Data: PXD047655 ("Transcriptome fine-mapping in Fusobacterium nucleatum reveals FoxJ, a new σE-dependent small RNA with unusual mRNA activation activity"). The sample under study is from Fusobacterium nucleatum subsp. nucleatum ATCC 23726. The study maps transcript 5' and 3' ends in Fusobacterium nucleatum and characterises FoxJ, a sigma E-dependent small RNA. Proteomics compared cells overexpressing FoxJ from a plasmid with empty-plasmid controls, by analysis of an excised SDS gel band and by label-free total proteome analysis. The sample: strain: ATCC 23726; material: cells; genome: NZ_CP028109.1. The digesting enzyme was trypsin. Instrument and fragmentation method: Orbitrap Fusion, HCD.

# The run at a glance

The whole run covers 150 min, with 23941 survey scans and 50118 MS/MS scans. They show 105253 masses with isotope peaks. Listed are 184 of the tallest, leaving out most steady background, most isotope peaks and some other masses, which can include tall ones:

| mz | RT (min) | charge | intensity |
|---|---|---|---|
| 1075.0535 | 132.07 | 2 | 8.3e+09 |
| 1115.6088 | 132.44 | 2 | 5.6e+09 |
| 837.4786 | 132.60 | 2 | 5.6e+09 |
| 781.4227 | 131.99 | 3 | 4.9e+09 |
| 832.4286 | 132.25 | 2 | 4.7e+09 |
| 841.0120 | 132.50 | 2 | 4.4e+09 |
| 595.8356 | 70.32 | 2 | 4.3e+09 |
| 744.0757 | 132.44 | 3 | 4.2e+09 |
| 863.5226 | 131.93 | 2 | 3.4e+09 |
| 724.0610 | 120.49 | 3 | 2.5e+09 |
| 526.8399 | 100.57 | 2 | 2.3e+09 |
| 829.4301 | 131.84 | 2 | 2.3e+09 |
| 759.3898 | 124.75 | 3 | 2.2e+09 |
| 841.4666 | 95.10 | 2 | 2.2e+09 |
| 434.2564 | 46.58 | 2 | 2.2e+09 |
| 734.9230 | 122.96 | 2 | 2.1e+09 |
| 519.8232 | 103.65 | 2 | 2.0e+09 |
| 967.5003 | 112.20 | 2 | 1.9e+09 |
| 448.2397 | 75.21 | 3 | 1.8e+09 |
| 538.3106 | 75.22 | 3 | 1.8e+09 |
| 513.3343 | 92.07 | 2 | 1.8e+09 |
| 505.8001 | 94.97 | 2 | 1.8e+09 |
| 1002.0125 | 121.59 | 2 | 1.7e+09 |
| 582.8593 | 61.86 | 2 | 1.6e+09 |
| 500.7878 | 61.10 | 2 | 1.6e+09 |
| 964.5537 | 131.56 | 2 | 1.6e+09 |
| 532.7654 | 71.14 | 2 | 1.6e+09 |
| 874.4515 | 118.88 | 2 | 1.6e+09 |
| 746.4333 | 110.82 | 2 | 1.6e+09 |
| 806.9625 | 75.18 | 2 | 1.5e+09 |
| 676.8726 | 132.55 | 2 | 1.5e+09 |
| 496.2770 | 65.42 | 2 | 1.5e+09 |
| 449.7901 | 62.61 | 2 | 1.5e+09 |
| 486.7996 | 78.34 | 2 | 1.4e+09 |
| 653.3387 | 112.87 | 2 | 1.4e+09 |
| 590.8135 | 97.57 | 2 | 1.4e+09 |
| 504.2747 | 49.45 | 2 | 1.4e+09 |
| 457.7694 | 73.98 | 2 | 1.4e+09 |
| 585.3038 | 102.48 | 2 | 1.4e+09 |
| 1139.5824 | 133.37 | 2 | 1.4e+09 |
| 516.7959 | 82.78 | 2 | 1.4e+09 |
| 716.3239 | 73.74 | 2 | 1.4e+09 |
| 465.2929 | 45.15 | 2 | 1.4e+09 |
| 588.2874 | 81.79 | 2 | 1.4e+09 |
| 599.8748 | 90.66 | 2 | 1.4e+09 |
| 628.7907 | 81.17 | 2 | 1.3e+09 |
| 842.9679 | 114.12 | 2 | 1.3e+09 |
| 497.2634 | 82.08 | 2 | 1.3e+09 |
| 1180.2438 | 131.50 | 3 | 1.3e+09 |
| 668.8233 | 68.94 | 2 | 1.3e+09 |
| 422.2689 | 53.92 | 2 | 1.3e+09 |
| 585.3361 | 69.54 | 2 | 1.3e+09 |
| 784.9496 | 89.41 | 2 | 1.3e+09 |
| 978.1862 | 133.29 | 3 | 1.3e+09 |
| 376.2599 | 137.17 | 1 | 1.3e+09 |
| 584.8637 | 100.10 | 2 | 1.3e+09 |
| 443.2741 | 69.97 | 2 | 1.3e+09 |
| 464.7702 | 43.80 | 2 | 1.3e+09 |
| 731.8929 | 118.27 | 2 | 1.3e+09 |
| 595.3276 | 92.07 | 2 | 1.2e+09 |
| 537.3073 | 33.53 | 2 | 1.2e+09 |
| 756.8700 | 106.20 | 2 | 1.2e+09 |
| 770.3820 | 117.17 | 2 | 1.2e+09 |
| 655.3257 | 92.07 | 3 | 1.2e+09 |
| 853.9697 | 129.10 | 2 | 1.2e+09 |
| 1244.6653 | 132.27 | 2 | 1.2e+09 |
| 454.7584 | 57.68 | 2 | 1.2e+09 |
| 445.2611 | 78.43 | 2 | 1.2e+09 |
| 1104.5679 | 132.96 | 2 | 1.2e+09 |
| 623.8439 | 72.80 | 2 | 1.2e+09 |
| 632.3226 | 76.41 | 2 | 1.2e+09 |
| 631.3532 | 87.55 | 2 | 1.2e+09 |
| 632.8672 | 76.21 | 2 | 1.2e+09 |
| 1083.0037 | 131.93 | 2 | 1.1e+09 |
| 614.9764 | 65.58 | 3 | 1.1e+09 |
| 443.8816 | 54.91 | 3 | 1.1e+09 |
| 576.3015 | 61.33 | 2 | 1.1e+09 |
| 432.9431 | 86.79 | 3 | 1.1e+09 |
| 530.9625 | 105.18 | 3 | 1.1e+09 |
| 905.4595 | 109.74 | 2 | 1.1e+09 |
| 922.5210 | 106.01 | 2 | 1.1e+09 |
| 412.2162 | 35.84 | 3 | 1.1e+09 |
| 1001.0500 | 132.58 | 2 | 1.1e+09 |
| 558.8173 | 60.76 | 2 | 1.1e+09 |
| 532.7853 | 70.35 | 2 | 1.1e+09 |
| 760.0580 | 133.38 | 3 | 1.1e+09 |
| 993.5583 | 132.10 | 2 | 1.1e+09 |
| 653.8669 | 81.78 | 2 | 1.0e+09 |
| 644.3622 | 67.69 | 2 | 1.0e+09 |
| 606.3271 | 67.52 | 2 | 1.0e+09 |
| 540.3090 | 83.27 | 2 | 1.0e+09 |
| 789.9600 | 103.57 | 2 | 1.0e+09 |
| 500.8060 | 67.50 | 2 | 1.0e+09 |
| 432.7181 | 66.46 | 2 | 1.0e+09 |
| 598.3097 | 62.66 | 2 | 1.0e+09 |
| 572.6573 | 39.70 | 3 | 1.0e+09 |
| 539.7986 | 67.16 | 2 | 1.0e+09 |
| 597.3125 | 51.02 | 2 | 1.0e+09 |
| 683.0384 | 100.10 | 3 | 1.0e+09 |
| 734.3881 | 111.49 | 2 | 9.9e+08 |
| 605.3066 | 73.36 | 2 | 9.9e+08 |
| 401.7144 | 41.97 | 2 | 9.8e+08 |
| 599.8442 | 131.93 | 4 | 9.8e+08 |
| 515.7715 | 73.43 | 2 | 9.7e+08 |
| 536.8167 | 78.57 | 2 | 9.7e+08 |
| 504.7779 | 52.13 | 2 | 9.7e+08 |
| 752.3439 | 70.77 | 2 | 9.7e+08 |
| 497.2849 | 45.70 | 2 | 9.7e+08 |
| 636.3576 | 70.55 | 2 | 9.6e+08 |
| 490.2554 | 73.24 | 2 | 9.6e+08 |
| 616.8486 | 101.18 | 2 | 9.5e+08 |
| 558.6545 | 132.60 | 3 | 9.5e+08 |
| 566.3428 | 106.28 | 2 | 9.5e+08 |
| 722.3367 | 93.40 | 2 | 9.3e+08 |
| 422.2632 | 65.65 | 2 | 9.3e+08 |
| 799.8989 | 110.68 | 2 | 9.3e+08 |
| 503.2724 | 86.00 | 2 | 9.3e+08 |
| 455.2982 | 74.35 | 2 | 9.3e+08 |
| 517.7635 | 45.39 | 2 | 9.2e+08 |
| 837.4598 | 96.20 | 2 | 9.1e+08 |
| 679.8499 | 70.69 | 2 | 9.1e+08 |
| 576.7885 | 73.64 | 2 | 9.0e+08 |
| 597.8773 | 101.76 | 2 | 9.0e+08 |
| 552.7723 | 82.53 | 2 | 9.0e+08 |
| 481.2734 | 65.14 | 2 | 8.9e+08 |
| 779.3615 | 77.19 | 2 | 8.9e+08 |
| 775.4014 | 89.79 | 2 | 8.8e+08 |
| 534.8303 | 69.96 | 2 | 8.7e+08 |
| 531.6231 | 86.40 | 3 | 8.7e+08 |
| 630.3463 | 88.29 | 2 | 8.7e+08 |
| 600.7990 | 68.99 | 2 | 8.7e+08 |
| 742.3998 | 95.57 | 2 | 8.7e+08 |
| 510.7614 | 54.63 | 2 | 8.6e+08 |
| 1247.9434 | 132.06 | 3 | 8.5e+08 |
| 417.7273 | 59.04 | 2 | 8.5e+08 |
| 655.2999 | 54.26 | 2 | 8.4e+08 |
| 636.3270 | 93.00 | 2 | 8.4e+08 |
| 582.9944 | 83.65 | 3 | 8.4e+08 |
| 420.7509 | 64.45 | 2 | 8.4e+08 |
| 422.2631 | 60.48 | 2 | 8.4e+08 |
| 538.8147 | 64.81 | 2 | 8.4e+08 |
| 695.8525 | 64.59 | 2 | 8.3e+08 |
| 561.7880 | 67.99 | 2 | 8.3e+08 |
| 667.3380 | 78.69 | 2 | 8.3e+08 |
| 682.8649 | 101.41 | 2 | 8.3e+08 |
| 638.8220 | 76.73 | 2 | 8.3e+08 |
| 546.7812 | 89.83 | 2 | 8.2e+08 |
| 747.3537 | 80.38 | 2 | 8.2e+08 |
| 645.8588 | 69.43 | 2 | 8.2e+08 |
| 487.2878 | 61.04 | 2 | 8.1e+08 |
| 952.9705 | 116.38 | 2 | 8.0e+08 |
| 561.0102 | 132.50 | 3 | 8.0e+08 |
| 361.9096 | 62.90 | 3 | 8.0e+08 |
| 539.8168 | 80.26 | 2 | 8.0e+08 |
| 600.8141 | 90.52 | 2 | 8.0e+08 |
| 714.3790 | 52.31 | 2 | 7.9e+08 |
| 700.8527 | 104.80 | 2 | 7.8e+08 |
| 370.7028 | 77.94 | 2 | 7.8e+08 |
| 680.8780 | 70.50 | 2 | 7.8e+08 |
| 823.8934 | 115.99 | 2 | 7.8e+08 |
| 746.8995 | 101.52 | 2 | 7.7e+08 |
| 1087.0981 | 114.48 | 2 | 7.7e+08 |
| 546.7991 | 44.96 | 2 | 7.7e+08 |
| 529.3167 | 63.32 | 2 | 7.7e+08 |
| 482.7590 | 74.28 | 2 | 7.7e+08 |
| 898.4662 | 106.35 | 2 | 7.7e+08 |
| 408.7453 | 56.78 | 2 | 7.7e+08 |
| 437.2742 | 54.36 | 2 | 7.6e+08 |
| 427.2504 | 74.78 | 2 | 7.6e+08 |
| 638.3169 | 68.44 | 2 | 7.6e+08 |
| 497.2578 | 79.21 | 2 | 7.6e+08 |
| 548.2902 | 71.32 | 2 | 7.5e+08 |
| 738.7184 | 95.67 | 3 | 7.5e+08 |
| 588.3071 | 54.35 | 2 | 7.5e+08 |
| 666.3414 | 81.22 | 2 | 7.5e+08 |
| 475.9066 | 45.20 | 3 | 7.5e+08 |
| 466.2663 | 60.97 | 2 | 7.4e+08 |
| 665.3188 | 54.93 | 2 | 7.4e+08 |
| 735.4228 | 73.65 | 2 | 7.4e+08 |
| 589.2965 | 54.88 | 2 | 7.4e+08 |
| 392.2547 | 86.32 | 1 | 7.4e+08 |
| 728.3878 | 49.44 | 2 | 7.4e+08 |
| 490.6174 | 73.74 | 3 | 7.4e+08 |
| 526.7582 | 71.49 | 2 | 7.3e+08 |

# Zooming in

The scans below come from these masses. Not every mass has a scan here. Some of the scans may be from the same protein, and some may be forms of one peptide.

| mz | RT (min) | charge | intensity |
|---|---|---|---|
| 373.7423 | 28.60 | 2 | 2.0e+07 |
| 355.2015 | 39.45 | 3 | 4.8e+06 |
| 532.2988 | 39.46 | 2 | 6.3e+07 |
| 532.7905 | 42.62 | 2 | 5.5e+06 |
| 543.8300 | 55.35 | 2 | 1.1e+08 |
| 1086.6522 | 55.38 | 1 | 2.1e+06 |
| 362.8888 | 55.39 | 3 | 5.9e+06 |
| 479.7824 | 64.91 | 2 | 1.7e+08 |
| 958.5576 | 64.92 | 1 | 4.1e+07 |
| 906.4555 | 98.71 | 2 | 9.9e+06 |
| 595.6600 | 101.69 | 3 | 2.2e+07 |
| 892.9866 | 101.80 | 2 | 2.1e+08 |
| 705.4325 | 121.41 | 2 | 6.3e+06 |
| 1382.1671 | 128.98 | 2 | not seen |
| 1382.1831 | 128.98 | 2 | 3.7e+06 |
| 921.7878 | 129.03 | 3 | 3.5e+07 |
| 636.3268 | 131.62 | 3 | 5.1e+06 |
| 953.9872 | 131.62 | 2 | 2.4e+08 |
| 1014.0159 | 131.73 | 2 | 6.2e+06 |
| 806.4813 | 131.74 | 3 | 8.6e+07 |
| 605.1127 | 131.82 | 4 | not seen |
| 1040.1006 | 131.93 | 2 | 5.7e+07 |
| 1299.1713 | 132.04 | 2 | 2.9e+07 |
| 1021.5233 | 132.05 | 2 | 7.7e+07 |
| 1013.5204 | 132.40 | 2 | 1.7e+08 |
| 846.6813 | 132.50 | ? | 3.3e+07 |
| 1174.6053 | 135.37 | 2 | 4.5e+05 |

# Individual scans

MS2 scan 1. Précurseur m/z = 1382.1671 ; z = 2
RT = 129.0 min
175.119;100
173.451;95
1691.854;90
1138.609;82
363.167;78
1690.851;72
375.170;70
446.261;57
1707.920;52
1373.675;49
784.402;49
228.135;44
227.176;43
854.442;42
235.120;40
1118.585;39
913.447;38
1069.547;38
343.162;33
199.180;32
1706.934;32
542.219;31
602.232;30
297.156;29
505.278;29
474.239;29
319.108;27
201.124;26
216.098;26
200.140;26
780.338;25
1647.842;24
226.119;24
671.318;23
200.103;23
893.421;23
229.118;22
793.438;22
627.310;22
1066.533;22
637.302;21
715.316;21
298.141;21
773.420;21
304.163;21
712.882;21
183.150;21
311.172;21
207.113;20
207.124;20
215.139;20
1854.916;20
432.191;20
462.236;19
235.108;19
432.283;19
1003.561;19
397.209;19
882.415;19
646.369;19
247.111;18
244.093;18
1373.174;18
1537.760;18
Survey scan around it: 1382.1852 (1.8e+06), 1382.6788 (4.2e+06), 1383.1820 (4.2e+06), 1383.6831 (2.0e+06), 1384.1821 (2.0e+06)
Ion assignments:
y1 175.119
y2 304.163
y5 671.318
y6 784.402
y7 913.447
y8 1069.547
y11²⁺ 712.882
y14²⁺ 854.442
b2 235.108
b3 363.167
b4 462.236
b7 780.338
b8 893.421
y14-NH3 1690.851
a2 207.113
prec-H2O²⁺ 1373.174
prec-NH3²⁺ 1373.675
SC[+57.0215]A internal 319.108
PGEL internal 397.209
SC[+57.0215]AL internal 432.191
y14-NH3+i 1691.854
Candidate: YAQVSC[+57.0215]ALYPGELIERELFGYER
Reliability: 90%
Runners-up: nothing close
Source protein: Sigma-54 interaction domain protein (atoC, D5RBS7)

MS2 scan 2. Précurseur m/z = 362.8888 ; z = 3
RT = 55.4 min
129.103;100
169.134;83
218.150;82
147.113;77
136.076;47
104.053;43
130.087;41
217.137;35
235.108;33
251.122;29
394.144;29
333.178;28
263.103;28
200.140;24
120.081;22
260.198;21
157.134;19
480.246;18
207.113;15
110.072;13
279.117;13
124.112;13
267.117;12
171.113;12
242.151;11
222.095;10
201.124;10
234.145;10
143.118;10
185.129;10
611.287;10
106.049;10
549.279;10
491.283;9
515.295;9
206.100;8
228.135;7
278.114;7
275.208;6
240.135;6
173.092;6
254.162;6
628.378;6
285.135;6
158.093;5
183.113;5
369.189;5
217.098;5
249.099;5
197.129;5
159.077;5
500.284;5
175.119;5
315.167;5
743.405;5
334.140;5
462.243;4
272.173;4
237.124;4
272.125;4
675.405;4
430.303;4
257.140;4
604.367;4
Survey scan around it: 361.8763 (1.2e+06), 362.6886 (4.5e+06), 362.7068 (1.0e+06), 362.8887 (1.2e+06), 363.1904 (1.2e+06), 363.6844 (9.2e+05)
Ion assignments:
y1 147.113
y2 275.208
y4 491.283
y5 604.367
y6 675.405
y1-H2O 129.103
y1-NH3 130.087
a2 158.093
Candidate: NAILAISEKK
Reliability: 90%
Runners-up: nothing close
Source protein: Sigma-54 interaction domain protein (atoC, D5RBS7)

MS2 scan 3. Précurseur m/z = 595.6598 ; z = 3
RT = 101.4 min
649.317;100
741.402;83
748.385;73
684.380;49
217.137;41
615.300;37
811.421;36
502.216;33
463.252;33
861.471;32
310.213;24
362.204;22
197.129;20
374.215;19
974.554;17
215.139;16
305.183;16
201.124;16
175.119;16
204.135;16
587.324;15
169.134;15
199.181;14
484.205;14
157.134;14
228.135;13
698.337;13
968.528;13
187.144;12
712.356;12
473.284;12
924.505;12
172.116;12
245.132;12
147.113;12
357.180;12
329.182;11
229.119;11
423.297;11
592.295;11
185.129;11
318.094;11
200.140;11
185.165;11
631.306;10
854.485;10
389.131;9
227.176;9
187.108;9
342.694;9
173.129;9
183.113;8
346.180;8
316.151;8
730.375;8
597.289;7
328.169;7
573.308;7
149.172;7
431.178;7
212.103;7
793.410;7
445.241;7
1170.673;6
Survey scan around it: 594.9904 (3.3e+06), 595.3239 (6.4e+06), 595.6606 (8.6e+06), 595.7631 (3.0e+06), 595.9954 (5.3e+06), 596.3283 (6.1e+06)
Ion assignments:
y1 147.113
y2 204.135
y3 305.183
y4 362.204
y5 463.252
y6 592.295
y7 649.317
y8 748.385
y9 861.471
y10 974.554
y12 1170.673
b2 185.129
b5 502.216
b6 615.300
b7 712.356
b8 811.421
b9 924.505
y2-NH3 187.108
y5-H2O 445.241
y7-H2O 631.306
y8-H2O 730.375
b5-H2O 484.205
b6-H2O 597.289
b8-H2O 793.410
a2 157.134
PV-CO internal 169.134
PV internal 197.129
LI-CO internal 199.181
DL-CO internal 201.124
LI internal 227.176
DL internal 229.119
LPV internal 310.213
SDL internal 316.151
DSD internal 318.094
ADSD internal 389.131
LPVL internal 423.297
DSDL internal 431.178
Candidate: IADSDLPVLIVGETGTGK
Reliability: 99%
Runners-up: nothing close
Source protein: Sigma-54 interaction domain protein (atoC, D5RBS7)
Probably co-isolated: MITINLENIGPNVAQR (3+, m/z 594.99): y1 175.119, b2 245.132, b3 346.180, y3 374.215, y4 473.284, b5 573.308, y5 587.324, y6 684.380, y7 741.402, y8 854.485, y9 968.528

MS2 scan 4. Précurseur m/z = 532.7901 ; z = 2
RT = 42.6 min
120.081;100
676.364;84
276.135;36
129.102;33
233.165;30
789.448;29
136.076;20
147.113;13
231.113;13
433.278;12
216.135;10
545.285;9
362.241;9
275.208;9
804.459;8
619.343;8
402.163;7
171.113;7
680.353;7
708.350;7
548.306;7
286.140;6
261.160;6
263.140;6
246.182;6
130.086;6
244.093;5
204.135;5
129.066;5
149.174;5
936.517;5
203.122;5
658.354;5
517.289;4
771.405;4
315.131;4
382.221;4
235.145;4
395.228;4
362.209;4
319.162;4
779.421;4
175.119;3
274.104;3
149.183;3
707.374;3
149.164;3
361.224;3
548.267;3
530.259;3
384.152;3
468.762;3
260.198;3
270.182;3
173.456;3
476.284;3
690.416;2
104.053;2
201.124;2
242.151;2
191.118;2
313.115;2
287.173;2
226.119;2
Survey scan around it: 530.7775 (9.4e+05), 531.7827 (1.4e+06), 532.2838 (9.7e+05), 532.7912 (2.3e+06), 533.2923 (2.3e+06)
Ion assignments:
y1 147.113
y2 275.208
y3 362.241
y4 433.278
y5 548.306
y6 619.343
y7 676.364
y8 789.448
y8²⁺ 395.228
y9 936.517
y9²⁺ 468.762
b2 129.066
b3 276.135
y1-H2O 129.102
y1-NH3 130.086
y7-H2O 658.354
LG internal 171.113
SK internal 216.135
FL-CO internal 233.165
LGA internal 242.151
GAN[+0.9840] internal 244.093
FL internal 261.160
N[+0.9840]AS internal 274.104
ASK internal 287.173
GAN[+0.9840]A internal 315.131
imm(F) 120.081
Candidate: GAFLGAN[+0.9840]ASKK
Reliability: 99%
Runners-up: nothing close
Source protein: Sigma-54 interaction domain protein (atoC, D5RBS7)

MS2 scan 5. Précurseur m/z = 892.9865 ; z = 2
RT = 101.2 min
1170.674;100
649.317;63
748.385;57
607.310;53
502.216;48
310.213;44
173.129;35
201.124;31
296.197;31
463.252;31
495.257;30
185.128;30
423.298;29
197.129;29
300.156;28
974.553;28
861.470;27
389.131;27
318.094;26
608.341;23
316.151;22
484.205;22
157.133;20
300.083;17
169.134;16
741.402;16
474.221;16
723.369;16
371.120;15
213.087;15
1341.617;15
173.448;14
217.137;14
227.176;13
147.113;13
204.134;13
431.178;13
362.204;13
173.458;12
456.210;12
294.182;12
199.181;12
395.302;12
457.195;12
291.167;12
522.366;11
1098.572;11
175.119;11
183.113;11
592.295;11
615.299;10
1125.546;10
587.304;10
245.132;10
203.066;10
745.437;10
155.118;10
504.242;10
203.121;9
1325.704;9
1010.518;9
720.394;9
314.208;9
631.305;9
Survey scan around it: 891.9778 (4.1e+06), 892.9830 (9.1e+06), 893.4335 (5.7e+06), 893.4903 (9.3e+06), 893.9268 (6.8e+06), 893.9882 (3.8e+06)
Same neutral mass as scan 3, in a different charge state and at about the same time. The peaks in common include scan 3's y4, y5, y6, y7, y8, y9, y10 and y12.
Ion assignments:
y1 147.113
y2 204.134
y4 362.204
y5 463.252
y6 592.295
y7 649.317
y8 748.385
y9 861.470
y10 974.553
y12 1170.674
b2 185.128
b3 300.156
b5 502.216
b6 615.299
y7-H2O 631.305
b5-H2O 484.205
a2 157.133
a5 474.221
a6 587.304
DSD-H2O internal 300.083
LPV internal 310.213
SDL internal 316.151
DSD internal 318.094
ADSD internal 389.131
LPVL internal 423.298
DSDL internal 431.178
PVLIV internal 522.366
Candidate: IADSDLPVLIVGETGTGK
Reliability: 99%
Runners-up: nothing close
Source protein: Sigma-54 interaction domain protein (atoC, D5RBS7)
Probably co-isolated: ISLMSEDSSLDIGFGSK (2+, m/z 893.43): b2 201.124, y3 291.167, b3 314.208, y5 495.257, y6 608.341, y7 723.369, y10 1010.518, y11 1125.546, y13 1341.617

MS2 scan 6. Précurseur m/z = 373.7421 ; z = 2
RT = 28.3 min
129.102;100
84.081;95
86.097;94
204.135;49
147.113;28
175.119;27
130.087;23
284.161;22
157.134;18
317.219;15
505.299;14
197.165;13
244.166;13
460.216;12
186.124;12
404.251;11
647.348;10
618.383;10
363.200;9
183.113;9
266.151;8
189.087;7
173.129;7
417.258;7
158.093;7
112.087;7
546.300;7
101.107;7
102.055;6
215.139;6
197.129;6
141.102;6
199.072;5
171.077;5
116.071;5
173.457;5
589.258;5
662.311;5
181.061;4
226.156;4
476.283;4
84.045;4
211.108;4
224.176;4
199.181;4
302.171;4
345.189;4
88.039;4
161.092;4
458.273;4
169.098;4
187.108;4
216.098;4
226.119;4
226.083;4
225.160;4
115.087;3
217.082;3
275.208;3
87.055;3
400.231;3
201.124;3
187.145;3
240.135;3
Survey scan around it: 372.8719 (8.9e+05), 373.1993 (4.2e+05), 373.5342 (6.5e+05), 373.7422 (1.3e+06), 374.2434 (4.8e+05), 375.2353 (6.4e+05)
Ion assignments:
y1 147.113
y2 204.135
y3 317.219
y4 404.251
y5 505.299
y6 618.383
y1-H2O 129.102
y1-NH3 130.087
y2-H2O 186.124
y2-NH3 187.108
b2-H2O 224.176
b2-NH3 225.160
a1 101.107
LTS-H2O internal 284.161
LTS internal 302.171
imm(K-NH3) 84.081
imm(L/I) 86.097
Candidate: KLTSIGK
Reliability: 99%
Runners-up: nothing close
Source protein: Sigma-54 interaction domain protein (atoC, D5RBS7)

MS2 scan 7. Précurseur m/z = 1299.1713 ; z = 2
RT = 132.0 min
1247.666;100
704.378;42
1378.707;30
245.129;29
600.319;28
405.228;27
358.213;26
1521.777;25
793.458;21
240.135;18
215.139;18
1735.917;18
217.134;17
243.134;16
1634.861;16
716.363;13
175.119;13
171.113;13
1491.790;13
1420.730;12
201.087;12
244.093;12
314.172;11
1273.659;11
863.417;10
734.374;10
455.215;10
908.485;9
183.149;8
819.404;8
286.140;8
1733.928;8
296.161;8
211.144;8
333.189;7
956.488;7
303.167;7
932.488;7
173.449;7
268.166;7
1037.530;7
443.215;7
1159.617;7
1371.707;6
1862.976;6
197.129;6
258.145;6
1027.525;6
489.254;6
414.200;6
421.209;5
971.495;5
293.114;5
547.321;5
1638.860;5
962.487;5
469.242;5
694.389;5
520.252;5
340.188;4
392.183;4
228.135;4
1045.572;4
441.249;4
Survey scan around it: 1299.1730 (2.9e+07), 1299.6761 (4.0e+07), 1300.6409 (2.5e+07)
Ion assignments:
y1 175.119
y3 405.228
y4 520.252
y6 704.378
y7 819.404
y8 932.488
y9 1045.572
y10 1159.617
y11 1273.659
y12 1420.730
y13 1521.777
y14 1634.861
y15 1733.928
y16 1862.976
b2 243.134
b3 314.172
b4 443.215
b6 734.374
b7 863.417
b8 962.487
b3-H2O 296.161
b6-H2O 716.363
a2 215.139
YEV internal 392.183
EKY internal 421.209
Candidate: ELAEKYEVITFNNLLDAIDMVR via the M+1 peak
Reliability: 99%
Runners-up: nothing close
Source protein: Sigma-54 interaction domain protein (atoC, D5RBS7)

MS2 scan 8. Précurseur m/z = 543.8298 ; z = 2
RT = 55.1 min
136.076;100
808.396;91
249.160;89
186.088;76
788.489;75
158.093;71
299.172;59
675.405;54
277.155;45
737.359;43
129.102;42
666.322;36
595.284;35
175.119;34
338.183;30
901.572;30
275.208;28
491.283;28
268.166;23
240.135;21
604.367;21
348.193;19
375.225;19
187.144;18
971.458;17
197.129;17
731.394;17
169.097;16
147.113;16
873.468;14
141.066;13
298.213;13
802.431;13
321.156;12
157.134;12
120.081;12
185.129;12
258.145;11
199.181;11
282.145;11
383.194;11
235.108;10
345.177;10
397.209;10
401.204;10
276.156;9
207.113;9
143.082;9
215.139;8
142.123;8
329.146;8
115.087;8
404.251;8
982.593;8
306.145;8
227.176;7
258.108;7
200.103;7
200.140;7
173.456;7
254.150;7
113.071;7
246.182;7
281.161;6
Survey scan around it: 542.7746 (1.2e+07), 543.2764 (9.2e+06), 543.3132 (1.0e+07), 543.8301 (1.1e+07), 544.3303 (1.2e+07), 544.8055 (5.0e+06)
The same neutral mass as scan 2, in a different charge state and at about the same time. Shared peaks include that scan's y1, y2, y4, y5 and y6.
Ion assignments:
y1 147.113
y2 275.208
y3 404.251
y4 491.283
y5 604.367
y6 675.405
y7 788.489
y8 901.572
b2 186.088
b3 299.172
y1-H2O 129.102
b3-H2O 281.161
b3-NH3 282.145
a2 158.093
AIL internal 298.213
SEK internal 345.177
AISE internal 401.204
Candidate: NAILAISEKK
Reliability: 99%
Runners-up: nothing close
Source protein: Sigma-54 interaction domain protein (atoC, D5RBS7)
Probably co-isolated: LYAAAGAEYR (2+, m/z 542.78): y1 175.119, b2 277.155, y2 338.183, b3 348.193, y5 595.284, y6 666.322, y7 737.359, y8 808.396, y9 971.458

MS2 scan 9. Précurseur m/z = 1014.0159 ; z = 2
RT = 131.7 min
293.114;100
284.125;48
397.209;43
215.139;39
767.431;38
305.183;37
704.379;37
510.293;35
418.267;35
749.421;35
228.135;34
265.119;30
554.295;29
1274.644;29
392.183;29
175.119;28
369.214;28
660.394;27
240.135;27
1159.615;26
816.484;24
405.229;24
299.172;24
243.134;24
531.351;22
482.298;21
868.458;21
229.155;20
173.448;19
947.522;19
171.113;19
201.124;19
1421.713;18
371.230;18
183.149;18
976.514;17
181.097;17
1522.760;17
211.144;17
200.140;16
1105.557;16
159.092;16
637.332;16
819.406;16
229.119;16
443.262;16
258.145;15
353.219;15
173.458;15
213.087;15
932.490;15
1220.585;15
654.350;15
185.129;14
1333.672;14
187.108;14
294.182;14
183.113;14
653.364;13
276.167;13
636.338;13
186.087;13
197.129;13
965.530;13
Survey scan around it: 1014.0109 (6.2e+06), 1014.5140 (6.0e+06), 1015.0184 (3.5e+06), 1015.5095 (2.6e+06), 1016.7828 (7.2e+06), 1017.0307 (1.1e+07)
Ion assignments:
y1 175.119
y3 405.229
y6 704.379
y7 819.406
y8 932.490
y10 1159.615
y11 1274.644
y12 1421.713
y13 1522.760
b2 293.114
b3 392.183
a2 265.119
Candidate: YEVITFN[+0.9840]NLLDAIDMVR
Reliability: 98%
Runners-up: nothing close
Source protein: Sigma-54 interaction domain protein (atoC, D5RBS7)

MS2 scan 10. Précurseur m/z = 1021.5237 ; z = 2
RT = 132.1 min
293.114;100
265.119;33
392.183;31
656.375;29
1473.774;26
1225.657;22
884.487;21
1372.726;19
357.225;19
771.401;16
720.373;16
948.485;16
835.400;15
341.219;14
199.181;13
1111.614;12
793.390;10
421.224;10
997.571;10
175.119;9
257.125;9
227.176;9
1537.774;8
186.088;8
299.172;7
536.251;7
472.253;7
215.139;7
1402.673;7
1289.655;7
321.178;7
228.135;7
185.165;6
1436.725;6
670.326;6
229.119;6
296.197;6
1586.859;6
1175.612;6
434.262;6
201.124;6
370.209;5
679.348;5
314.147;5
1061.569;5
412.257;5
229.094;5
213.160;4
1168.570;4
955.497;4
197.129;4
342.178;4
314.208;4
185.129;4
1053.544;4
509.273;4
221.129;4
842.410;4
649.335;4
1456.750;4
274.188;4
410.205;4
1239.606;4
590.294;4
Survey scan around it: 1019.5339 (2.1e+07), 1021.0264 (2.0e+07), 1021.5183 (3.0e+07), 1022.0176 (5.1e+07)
Relative to scan 9, the neutral mass is about 15.02 Da heavier. Recurring here: scan 9's b2, b3 and y1. Shifted by that mass: that scan's y11 to 1289.655, y12 to 1436.725, y13 to 1537.774.
Ion assignments:
y1 175.119
y2 274.188
y3 421.224
y4 536.251
y5 649.335
y6 720.373
y7 835.400
y8 948.485
y9 1061.569
y10 1175.612
y11 1289.655
y12 1436.725
y13 1537.774
b2 293.114
b3 392.183
y3-CH4SO 357.225
y4-CH4SO 472.253
y6-CH4SO 656.375
y7-CH4SO 771.401
y8-CH4SO 884.487
y9-CH4SO 997.571
y10-CH4SO 1111.614
y11-CH4SO 1225.657
y12-CH4SO 1372.726
y13-CH4SO 1473.774
y14-CH4SO 1586.859
a2 265.119
AI internal 185.129
VI-CO internal 185.165
IT-H2O internal 197.129
LL-CO internal 199.181
EV-CO internal 201.124
VI internal 213.160
IT internal 215.139
LL internal 227.176
NL internal 228.135
NN internal 229.094
EV internal 229.119
VIT-H2O internal 296.197
VIT internal 314.208
NLL internal 341.219
NNL internal 342.178
Candidate: YEVITFNNLLDAIDM[+15.9949]VR
Reliability: 90%
Runners-up: nothing close
Source protein: Sigma-54 interaction domain protein (atoC, D5RBS7)

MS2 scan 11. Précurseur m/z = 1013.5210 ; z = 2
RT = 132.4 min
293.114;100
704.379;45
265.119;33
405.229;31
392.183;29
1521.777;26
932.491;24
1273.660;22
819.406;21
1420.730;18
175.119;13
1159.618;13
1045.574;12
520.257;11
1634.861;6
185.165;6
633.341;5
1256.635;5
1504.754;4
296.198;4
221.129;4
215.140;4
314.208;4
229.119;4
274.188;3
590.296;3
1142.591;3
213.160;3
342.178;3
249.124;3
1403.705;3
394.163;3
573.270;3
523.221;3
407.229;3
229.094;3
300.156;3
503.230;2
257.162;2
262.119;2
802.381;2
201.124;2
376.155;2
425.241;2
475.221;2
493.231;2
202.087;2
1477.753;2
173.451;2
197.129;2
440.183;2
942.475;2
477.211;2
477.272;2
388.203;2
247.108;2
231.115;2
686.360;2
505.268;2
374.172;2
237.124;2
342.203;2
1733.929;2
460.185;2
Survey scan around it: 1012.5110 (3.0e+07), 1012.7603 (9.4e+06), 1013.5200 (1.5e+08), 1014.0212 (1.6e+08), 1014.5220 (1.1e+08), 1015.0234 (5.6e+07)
Compared with scan 9, this peptide measures about 0.99 Da lighter. Recurring here: that scan's b2, b3, y1, y3, y6, y7, y8 and y10. Shifted by that mass: that scan's y11 to 1273.660, y12 to 1420.730, y13 to 1521.777.
Ion assignments:
y1 175.119
y2 274.188
y3 405.229
y4 520.257
y5 633.341
y6 704.379
y7 819.406
y8 932.491
y9 1045.574
y10 1159.618
y11 1273.660
y12 1420.730
y13 1521.777
y14 1634.861
y15 1733.929
b2 293.114
b3 392.183
b4 505.268
y2-NH3 257.162
y3-NH3 388.203
y4-NH3 503.230
y7-NH3 802.381
y10-NH3 1142.591
y11-NH3 1256.635
y12-NH3 1403.705
y13-NH3 1504.754
b3-H2O 374.172
a2 265.119
a4 477.272
VI-CO internal 185.165
IT-H2O internal 197.129
EV-CO internal 201.124
VI internal 213.160
IT internal 215.140
TF-CO internal 221.129
NN internal 229.094
EV internal 229.119
MV internal 231.115
TF internal 249.124
FN internal 262.119
VIT-H2O internal 296.198
LDA internal 300.156
VIT internal 314.208
NNL internal 342.178
EVI internal 342.203
TFNN internal 477.211
Candidate: YEVITFNNLLDAIDMVR
Reliability: 99%
Runners-up: nothing close
Source protein: Sigma-54 interaction domain protein (atoC, D5RBS7)

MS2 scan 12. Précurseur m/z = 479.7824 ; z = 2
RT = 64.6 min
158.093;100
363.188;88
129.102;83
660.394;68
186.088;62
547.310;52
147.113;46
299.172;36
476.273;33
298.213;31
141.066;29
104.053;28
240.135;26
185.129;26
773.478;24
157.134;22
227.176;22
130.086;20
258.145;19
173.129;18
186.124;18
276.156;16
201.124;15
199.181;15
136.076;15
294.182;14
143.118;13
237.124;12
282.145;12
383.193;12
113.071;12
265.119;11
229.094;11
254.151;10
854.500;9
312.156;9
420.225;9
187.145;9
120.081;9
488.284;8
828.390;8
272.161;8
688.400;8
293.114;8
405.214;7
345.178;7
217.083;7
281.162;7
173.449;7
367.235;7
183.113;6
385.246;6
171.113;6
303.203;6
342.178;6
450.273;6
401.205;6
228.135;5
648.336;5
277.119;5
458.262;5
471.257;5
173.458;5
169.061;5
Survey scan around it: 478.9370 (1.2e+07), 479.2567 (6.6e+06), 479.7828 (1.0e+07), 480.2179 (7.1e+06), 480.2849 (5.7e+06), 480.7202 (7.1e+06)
Relative to scan 2, the neutral mass is about 128.09 Da lighter. Shared peaks include scan 2's y1. Moved by the same mass: that scan's y4 to 363.188 (y3 here), y5 to 476.273 (y4 here), y6 to 547.310 (y5 here).
Ion assignments:
y1 147.113
y2 276.156
y3 363.188
y4 476.273
y5 547.310
y6 660.394
y7 773.478
b2 186.088
b3 299.172
y1-H2O 129.102
y1-NH3 130.086
y2-H2O 258.145
y3-H2O 345.178
y4-H2O 458.262
b2-NH3 169.061
b3-H2O 281.162
b3-NH3 282.145
a2 158.093
AI-CO internal 157.134
IS-CO internal 173.129
IS-H2O internal 183.113
AI internal 185.129
IL-CO internal 199.181
IS internal 201.124
SE internal 217.083
IL internal 227.176
AIS-H2O internal 254.151
AIS internal 272.161
AIL internal 298.213
LAIS internal 385.246
AISE internal 401.205
Candidate: NAILAISEK
Reliability: 99%
Runners-up: nothing close
Source protein: Sigma-54 interaction domain protein (atoC, D5RBS7)
Probably co-isolated: VAGKYEVSLNNIK (3+, m/z 478.94): b2 171.113, b3 228.135, y4 488.284, b6 648.336, y6 688.400

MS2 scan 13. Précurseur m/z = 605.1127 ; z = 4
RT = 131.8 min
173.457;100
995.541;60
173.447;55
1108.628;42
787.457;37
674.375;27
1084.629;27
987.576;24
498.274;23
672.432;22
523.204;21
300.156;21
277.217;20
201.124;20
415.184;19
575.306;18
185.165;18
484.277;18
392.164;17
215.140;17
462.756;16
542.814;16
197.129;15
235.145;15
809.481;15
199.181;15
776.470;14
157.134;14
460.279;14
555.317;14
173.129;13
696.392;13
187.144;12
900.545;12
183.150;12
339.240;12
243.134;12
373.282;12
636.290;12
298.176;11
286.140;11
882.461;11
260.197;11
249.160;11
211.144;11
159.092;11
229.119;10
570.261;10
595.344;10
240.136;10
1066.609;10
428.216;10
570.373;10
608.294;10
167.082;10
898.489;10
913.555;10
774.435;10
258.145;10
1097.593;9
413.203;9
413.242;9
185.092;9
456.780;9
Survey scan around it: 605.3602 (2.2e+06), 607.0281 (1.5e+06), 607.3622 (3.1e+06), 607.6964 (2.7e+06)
Ion assignments:
y2 260.197
y3 373.282
y3²⁺ 187.144
y6 672.432
b2 211.144
b3 339.240
b6 696.392
b7 809.481
b8²⁺ 462.756
b9 995.541
b9²⁺ 498.274
b10 1108.628
y10-NH3 1066.609
a2 183.150
LPS internal 298.176
LDA internal 300.156
LDAI internal 413.242
DLDA internal 415.184
Candidate: PIKIEDLDAIILPSLNGLELIK
Reliability: 90%
Runners-up: nothing close
Source protein: Sigma-54 interaction domain protein (atoC, D5RBS7)

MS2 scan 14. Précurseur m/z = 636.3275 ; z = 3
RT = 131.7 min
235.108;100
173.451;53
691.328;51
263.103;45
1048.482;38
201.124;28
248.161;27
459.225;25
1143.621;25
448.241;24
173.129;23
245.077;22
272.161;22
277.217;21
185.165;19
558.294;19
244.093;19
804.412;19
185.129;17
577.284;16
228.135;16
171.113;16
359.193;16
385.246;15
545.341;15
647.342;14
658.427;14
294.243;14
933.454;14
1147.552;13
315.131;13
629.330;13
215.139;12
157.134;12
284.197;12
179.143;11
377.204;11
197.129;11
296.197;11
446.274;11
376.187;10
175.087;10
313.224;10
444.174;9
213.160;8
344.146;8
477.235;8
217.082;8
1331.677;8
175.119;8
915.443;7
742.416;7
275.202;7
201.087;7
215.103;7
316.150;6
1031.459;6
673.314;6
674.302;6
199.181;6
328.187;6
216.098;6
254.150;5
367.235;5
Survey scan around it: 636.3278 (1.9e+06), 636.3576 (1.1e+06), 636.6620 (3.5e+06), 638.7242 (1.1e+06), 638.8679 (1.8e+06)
Ion assignments:
y2 248.161
y3 377.204
y4 448.241
y5 577.284
y6 691.328
y7 804.412
y8 933.454
y9 1048.482
y10 1147.552
y12 1331.677
b2 263.103
b3 376.187
b4 477.235
b6 647.342
y3-H2O 359.193
y6-H2O 673.314
y6-NH3 674.302
y8-H2O 915.443
y9-NH3 1031.459
b4-H2O 459.225
b5-H2O 558.294
b6-H2O 629.330
b7-H2O 742.416
a2 235.108
AL-CO internal 157.134
VA internal 171.113
TV-CO internal 173.129
AL internal 185.129
LV-CO internal 185.165
IT-H2O internal 197.129
EA internal 201.087
TV internal 201.124
LV internal 213.160
VD internal 215.103
IT internal 215.139
NE-CO internal 216.098
DE-CO internal 217.082
IN internal 228.135
NE internal 244.093
DE internal 245.077
TVA-H2O internal 254.150
TVA internal 272.161
VAL internal 284.197
NEA internal 315.131
LVD internal 328.187
VDE internal 344.146
ITVA internal 385.246
NEAE internal 444.174
Candidate: DFITVALVDEINEAETK
Reliability: 99%
Runners-up: nothing close
Source protein: Sigma-54 interaction domain protein (atoC, D5RBS7)

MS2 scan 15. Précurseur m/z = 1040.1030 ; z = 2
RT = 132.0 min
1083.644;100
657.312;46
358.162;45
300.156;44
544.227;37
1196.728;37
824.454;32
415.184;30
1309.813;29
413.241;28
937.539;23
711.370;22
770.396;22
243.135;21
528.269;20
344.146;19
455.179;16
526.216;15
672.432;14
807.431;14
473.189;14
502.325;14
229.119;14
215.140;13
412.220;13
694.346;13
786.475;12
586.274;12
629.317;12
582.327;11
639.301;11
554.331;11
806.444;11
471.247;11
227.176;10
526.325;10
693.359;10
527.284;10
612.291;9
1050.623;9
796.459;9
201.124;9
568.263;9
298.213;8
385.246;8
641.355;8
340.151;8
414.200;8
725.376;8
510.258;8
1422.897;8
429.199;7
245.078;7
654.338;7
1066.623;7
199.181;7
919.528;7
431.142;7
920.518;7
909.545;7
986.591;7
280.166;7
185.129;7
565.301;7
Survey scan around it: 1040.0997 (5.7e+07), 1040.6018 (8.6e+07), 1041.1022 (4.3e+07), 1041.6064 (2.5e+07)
Against scan 13, this peptide measures about 338.23 Da lighter. The peaks in common include scan 13's y6. Shifted by that mass: that scan's b6 to 358.162 (b3 here), b7 to 471.247 (b4 here), b9 to 657.312 (b6 here), b10 to 770.396 (b7 here).
Ion assignments:
y4 502.325
y6 672.432
y7 786.475
y9 986.591
y10 1083.644
y11 1196.728
y12 1309.813
y13 1422.897
b2 243.135
b3 358.162
b4 471.247
b5 586.274
b6 657.312
b7 770.396
y10-NH3 1066.623
b3-H2O 340.151
b5-H2O 568.263
b6-H2O 639.301
a2 215.140
a6 629.317
AI internal 185.129
II-CO internal 199.181
SL internal 201.124
II internal 227.176
DL internal 229.119
ED internal 245.078
AII internal 298.213
LDA internal 300.156
DLD internal 344.146
PSLN internal 412.220
LDAI internal 413.241
NGLE internal 414.200
DLDA internal 415.184
EDLD internal 473.189
PSLNGL internal 582.327
Candidate: IEDLDAIILPSLNGLELIK
Reliability: 99%
Runners-up: nothing close
Source protein: Sigma-54 interaction domain protein (atoC, D5RBS7)

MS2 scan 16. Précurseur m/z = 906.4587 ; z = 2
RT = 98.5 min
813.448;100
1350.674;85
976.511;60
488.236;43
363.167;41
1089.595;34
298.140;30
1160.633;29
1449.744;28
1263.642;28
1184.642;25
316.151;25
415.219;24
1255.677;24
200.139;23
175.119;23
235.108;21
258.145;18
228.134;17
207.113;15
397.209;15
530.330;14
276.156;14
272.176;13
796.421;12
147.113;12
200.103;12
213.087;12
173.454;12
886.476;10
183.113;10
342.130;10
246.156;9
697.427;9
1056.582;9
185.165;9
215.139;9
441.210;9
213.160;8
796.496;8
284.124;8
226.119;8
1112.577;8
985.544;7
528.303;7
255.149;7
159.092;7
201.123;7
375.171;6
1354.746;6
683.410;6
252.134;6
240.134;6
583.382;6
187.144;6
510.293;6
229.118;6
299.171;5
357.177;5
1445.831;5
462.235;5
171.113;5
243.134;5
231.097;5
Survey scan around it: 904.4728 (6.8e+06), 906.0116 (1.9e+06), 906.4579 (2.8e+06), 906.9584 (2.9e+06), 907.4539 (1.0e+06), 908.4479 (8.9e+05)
Relative to scan 1, this peptide measures about 951.42 Da lighter. Recurring here: scan 1's b2, b3, b4 and y1.
Ion assignments:
y1 175.119
y4 530.330
y7 813.448
y8 976.511
y9 1089.595
y10 1160.633
y11 1263.642
y12 1350.674
y13 1449.744
b2 235.108
b3 363.167
b4 462.235
y7-NH3 796.421
a2 207.113
AQ internal 200.103
QV-CO internal 200.139
EL-CO internal 215.139
QV internal 228.134
EL internal 243.134
PGE internal 284.124
AQV internal 299.171
SCAL internal 375.171
PGEL internal 397.209
PGELI internal 510.293
Candidate: YAQVSCALYPGELIER
Reliability: 99%
Runners-up: nothing close
Source protein: Sigma-54 interaction domain protein (atoC, D5RBS7)

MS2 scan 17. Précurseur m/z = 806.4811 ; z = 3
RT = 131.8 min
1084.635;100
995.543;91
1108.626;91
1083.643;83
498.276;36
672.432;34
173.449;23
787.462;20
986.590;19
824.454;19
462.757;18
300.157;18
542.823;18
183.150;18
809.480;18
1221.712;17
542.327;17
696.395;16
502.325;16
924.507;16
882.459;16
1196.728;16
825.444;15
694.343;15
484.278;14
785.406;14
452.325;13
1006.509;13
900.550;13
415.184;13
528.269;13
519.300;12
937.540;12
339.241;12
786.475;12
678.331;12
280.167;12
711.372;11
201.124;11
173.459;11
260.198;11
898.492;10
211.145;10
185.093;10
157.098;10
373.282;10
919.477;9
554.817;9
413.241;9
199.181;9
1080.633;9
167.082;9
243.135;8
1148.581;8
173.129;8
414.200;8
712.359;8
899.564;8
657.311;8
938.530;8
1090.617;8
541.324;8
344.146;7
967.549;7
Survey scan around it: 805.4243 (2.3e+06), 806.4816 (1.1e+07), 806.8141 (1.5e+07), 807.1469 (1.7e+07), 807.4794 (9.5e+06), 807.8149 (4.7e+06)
Same neutral mass as scan 13, in a different charge state and at about the same time. Recurring here: scan 13's b7, b8²⁺, b9, b9²⁺, b10, y2, y3 and y6.
Ion assignments:
y2 260.198
y3 373.282
y4 502.325
y6 672.432
y7 786.475
y8 899.564
y9 986.590
y10 1083.643
y10²⁺ 542.327
y11 1196.728
b2 211.145
b3 339.241
b4 452.325
b6 696.395
b7 809.480
b8 924.507
b8²⁺ 462.757
b9 995.543
b9²⁺ 498.276
b10 1108.626
b10²⁺ 554.817
b11 1221.712
b10-H2O 1090.617
a2 183.150
a9 967.549
a10 1080.633
PS-CO internal 157.098
PS-H2O internal 167.082
SL-CO internal 173.129
PS internal 185.093
SL internal 201.124
IE internal 243.135
LDA internal 300.157
DLD internal 344.146
LDAI internal 413.241
NGLE internal 414.200
DLDA internal 415.184
Candidate: PIKIEDLDAIILPSLNGLELIK
Reliability: 99%
Runners-up: nothing close
Source protein: Sigma-54 interaction domain protein (atoC, D5RBS7)

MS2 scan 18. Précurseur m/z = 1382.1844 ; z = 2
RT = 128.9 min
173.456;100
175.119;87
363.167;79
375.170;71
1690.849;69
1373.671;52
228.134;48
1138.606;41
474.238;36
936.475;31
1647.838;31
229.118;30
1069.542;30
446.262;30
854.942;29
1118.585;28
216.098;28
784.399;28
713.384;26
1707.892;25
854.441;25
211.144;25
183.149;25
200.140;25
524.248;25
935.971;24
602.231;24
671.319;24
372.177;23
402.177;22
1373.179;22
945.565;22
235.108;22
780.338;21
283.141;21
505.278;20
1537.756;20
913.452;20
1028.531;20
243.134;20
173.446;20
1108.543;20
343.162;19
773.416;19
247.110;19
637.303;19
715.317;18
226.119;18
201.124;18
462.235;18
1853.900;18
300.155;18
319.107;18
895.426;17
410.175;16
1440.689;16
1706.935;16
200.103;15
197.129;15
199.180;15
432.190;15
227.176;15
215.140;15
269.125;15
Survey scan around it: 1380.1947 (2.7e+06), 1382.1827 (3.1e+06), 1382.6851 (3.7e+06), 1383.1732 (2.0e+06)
Same precursor as scan 1 and at about the same time. Shared peaks include scan 1's b4, b7, y1, y5, y6, y7, y8 and y14²⁺.
Ion assignments:
y1 175.119
y4 524.248
y5 671.319
y6 784.399
y7 913.452
y8 1069.542
y14 1707.892
y14²⁺ 854.441
y15²⁺ 935.971
b2 235.108
b3 363.167
b4 462.235
b7 780.338
y7-H2O 895.426
y14-NH3 1690.849
y15-NH3 1853.900
prec-H2O²⁺ 1373.179
prec-NH3²⁺ 1373.671
GEL internal 300.155
SC[+57.0215]A internal 319.107
SC[+57.0215]AL internal 432.190
y14²⁺+i 854.942
y15²⁺+i 936.475
Candidate: YAQVSC[+57.0215]ALYPGELIERELFGYER
Reliability: 90%
Runners-up: nothing close
Source protein: Sigma-54 interaction domain protein (atoC, D5RBS7)

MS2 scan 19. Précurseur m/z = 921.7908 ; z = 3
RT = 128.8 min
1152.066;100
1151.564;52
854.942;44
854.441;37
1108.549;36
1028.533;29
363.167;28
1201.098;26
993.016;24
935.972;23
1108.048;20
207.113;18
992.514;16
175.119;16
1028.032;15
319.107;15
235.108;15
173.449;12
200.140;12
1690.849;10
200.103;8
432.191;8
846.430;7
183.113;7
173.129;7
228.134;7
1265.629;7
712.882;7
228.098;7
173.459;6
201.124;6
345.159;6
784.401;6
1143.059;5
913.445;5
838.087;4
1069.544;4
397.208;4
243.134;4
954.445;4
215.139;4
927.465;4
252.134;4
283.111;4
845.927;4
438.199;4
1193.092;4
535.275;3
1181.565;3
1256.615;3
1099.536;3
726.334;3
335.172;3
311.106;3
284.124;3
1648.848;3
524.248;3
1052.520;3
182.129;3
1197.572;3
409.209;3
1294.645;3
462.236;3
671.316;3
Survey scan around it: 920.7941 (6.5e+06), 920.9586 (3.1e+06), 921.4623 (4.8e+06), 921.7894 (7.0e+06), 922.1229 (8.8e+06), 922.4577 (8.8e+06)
The same neutral mass as scan 18, at another charge and at about the same time. The peaks in common include scan 18's y1, y4, y5, y6, y7, y8, y14²⁺ and y15²⁺.
Ion assignments:
y1 175.119
y4 524.248
y5 671.316
y6 784.401
y7 913.445
y8 1069.544
y8²⁺ 535.275
y11²⁺ 712.882
y14²⁺ 854.441
y15²⁺ 935.972
y16²⁺ 992.514
y17²⁺ 1028.032
y18²⁺ 1108.048
y19²⁺ 1151.564
y20²⁺ 1201.098
b2 235.108
b3 363.167
b4 462.236
y8-NH3 1052.520
y9-NH3 1181.565
y10-NH3 1294.645
y14-NH3 1690.849
y14-NH3²⁺ 845.927
y15-NH3²⁺ 927.465
y18-NH3²⁺ 1099.536
y19-NH3²⁺ 1143.059
y21-NH3²⁺ 1256.615
b3-H2O 345.159
a2 207.113
a3 335.172
AQ internal 200.103
QV-CO internal 200.140
EL-CO internal 215.139
QV internal 228.134
EL internal 243.134
PGE internal 284.124
SC[+57.0215]A internal 319.107
PGEL internal 397.208
SC[+57.0215]AL internal 432.191
y14-NH3²⁺+i 846.430
y14²⁺+i 854.942
y16²⁺+i 993.016
y17²⁺+i 1028.533
y18²⁺+i 1108.549
y19²⁺+i 1152.066
Candidate: YAQVSC[+57.0215]ALYPGELIERELFGYER
Reliability: 99%
Runners-up: nothing close
Source protein: Sigma-54 interaction domain protein (atoC, D5RBS7)

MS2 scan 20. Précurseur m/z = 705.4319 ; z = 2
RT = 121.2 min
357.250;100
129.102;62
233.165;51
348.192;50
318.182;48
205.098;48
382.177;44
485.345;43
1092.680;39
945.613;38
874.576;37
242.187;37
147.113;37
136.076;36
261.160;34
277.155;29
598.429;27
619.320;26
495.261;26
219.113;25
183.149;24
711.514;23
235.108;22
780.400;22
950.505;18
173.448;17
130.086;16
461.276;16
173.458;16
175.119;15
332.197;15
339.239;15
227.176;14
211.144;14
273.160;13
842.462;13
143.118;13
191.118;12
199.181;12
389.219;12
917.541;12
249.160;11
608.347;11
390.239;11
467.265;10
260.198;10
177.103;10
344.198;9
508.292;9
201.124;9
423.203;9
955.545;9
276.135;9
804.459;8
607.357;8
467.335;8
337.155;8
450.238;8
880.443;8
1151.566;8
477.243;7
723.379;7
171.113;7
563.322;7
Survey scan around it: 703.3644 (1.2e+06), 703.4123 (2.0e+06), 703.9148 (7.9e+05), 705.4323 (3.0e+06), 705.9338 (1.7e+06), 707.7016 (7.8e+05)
Ion assignments:
y1 147.113
y2 260.198
y3 357.250
y4 485.345
y5 598.429
y6 711.514
y7 874.576
y8 945.613
y9 1092.680
b2 205.098
b3 318.182
y1-H2O 129.102
y1-NH3 130.086
y2-H2O 242.187
y3-H2O 339.239
y4-H2O 467.335
a2 177.103
IFA internal 332.197
AYL internal 348.192
FAY internal 382.177
GIFA internal 389.219
YLL internal 390.239
AYLL internal 461.276
IFAY internal 495.261
imm(Y) 136.076
Candidate: FGIFAYLLKPIK
Reliability: 99%
Runners-up: nothing close
Source protein: Sigma-54 interaction domain protein (atoC, D5RBS7)

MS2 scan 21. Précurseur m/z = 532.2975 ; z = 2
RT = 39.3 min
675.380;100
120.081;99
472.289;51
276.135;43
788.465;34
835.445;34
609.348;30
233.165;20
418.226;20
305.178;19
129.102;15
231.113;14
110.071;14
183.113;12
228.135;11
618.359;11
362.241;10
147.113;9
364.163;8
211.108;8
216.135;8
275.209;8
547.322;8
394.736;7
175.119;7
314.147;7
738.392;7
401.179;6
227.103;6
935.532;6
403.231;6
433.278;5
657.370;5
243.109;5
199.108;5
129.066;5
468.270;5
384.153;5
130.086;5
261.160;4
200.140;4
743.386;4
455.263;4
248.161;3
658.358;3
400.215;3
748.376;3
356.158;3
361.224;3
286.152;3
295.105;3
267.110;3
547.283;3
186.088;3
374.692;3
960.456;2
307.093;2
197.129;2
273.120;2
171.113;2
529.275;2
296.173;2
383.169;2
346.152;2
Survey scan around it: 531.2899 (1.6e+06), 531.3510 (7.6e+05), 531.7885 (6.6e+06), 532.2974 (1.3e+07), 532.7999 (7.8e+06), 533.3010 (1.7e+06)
Compared with scan 4, this peptide measures about 0.99 Da lighter. The peaks in common include scan 4's b2, b3, y1, y2, y3 and y4. Shifted by that mass, divided by the ion's charge: that scan's y5 to 547.322, y6 to 618.359, y7 to 675.380, y8 to 788.465, y8²⁺ to 394.736.
Ion assignments:
y1 147.113
y2 275.209
y3 362.241
y4 433.278
y5 547.322
y6 618.359
y7 675.380
y8 788.465
y8²⁺ 394.736
y9 935.532
y9²⁺ 468.270
b2 129.066
b3 276.135
y1-H2O 129.102
y1-NH3 130.086
y7-H2O 657.370
y7-NH3 658.358
LG internal 171.113
AN internal 186.088
SK internal 216.135
FL-CO internal 233.165
GAN internal 243.109
FL internal 261.160
NAS internal 273.120
GANA internal 314.147
imm(F) 120.081
Candidate: GAFLGANASKK
Reliability: 99%
Runners-up: nothing close
Source protein: Sigma-54 interaction domain protein (atoC, D5RBS7)

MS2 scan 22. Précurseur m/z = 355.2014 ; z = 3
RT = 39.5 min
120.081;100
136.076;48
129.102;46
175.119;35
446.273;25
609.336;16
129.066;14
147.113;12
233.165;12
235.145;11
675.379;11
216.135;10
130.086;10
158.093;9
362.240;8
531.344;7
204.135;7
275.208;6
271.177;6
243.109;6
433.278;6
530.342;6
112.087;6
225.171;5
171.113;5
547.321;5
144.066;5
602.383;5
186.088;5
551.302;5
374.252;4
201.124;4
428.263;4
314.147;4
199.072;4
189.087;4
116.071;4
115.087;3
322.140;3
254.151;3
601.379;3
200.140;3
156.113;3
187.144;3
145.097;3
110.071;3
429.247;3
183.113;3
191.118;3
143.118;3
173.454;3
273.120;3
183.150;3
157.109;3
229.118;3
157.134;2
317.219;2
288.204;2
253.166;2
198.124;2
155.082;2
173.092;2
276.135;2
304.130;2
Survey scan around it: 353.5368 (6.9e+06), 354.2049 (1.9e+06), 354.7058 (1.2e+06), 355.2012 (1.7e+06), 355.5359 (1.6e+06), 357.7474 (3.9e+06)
Same neutral mass as scan 21, in a different charge state and at about the same time. Shared peaks include that scan's b2, b3, y1, y2, y3, y4, y5 and y7.
Ion assignments:
y1 147.113
y2 275.208
y3 362.240
y4 433.278
y5 547.321
y7 675.379
b2 129.066
b3 276.135
y1-H2O 129.102
y1-NH3 130.086
GAN internal 243.109
NAS internal 273.120
GANA internal 314.147
imm(F) 120.081
Candidate: GAFLGANASKK
Reliability: 99%
Runners-up: nothing close
Source protein: Sigma-54 interaction domain protein (atoC, D5RBS7)

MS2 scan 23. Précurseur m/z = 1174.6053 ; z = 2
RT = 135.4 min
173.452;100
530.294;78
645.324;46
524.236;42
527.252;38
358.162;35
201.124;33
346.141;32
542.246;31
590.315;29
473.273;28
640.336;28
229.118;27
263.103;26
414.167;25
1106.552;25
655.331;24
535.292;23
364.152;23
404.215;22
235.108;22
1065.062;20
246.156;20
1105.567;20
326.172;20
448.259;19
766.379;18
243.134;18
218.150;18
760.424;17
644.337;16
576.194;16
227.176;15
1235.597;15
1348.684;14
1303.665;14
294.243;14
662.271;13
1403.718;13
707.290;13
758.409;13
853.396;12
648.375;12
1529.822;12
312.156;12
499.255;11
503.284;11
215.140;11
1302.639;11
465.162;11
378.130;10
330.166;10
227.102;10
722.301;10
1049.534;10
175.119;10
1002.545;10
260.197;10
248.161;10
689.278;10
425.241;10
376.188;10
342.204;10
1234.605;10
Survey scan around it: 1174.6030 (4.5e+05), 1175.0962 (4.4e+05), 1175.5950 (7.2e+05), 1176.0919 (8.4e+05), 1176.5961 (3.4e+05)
Ion assignments:
y2 218.150
y4 404.215
y5 503.284
y6 590.315
y8 760.424
y10 1002.545
b6 707.290
y2-NH3 201.124
y3-NH3 330.166
b5-H2O 576.194
b6-H2O 689.278
Candidate: ESDFDLILLDNALEGISVGEAK
Reliability: 85%
Runners-up: something unlisted (15%)
Source protein: Sigma-54 interaction domain protein (atoC, D5RBS7)

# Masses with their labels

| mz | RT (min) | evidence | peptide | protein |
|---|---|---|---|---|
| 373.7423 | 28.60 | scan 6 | KLTSIGK | atoC |
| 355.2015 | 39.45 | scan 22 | GAFLGANASKK | atoC |
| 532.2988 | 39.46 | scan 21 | GAFLGANASKK | atoC |
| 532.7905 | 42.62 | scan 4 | GAFLGAN[+0.9840]ASKK | atoC |
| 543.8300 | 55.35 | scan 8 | NAILAISEKK | atoC |
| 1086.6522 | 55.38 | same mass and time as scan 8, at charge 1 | NAILAISEKK | atoC |
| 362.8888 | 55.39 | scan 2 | NAILAISEKK | atoC |
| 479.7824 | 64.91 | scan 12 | NAILAISEK | atoC |
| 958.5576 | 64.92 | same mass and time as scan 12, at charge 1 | NAILAISEK | atoC |
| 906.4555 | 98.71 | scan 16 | YAQVSCALYPGELIER | atoC |
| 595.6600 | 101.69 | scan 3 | IADSDLPVLIVGETGTGK | atoC |
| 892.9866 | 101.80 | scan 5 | IADSDLPVLIVGETGTGK | atoC |
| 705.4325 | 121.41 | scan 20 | FGIFAYLLKPIK | atoC |
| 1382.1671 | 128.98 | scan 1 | YAQVSC[+57.0215]ALYPGELIERELFGYER | atoC |
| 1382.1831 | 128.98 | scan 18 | YAQVSC[+57.0215]ALYPGELIERELFGYER | atoC |
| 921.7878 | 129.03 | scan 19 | YAQVSC[+57.0215]ALYPGELIERELFGYER | atoC |
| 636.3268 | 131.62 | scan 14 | DFITVALVDEINEAETK | atoC |
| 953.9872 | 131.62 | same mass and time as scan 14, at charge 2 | DFITVALVDEINEAETK | atoC |
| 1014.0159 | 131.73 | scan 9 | YEVITFN[+0.9840]NLLDAIDMVR | atoC |
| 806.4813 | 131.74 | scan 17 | PIKIEDLDAIILPSLNGLELIK | atoC |
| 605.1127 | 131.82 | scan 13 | PIKIEDLDAIILPSLNGLELIK | atoC |
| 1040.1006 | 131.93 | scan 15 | IEDLDAIILPSLNGLELIK | atoC |
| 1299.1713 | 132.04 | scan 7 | ELAEKYEVITFNNLLDAIDMVR via the M+1 peak | atoC |
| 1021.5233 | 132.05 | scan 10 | YEVITFNNLLDAIDM[+15.9949]VR | atoC |
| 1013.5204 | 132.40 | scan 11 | YEVITFNNLLDAIDMVR | atoC |
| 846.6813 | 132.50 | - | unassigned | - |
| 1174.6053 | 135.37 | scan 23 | ESDFDLILLDNALEGISVGEAK | atoC |

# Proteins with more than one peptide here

- Scans 1, 2, 3, 4, 5, 6, 7, 8, 9, 10, 11, 12, 13, 14, 15, 16, 17, 18, 19, 20, 21, 22 and 23: 14 peptides of Sigma-54 interaction domain protein (atoC, D5RBS7). These scans cover residues 3-12, 21-64, 66-89, 94-124, 159-176 and 194-227 of its 461 residues.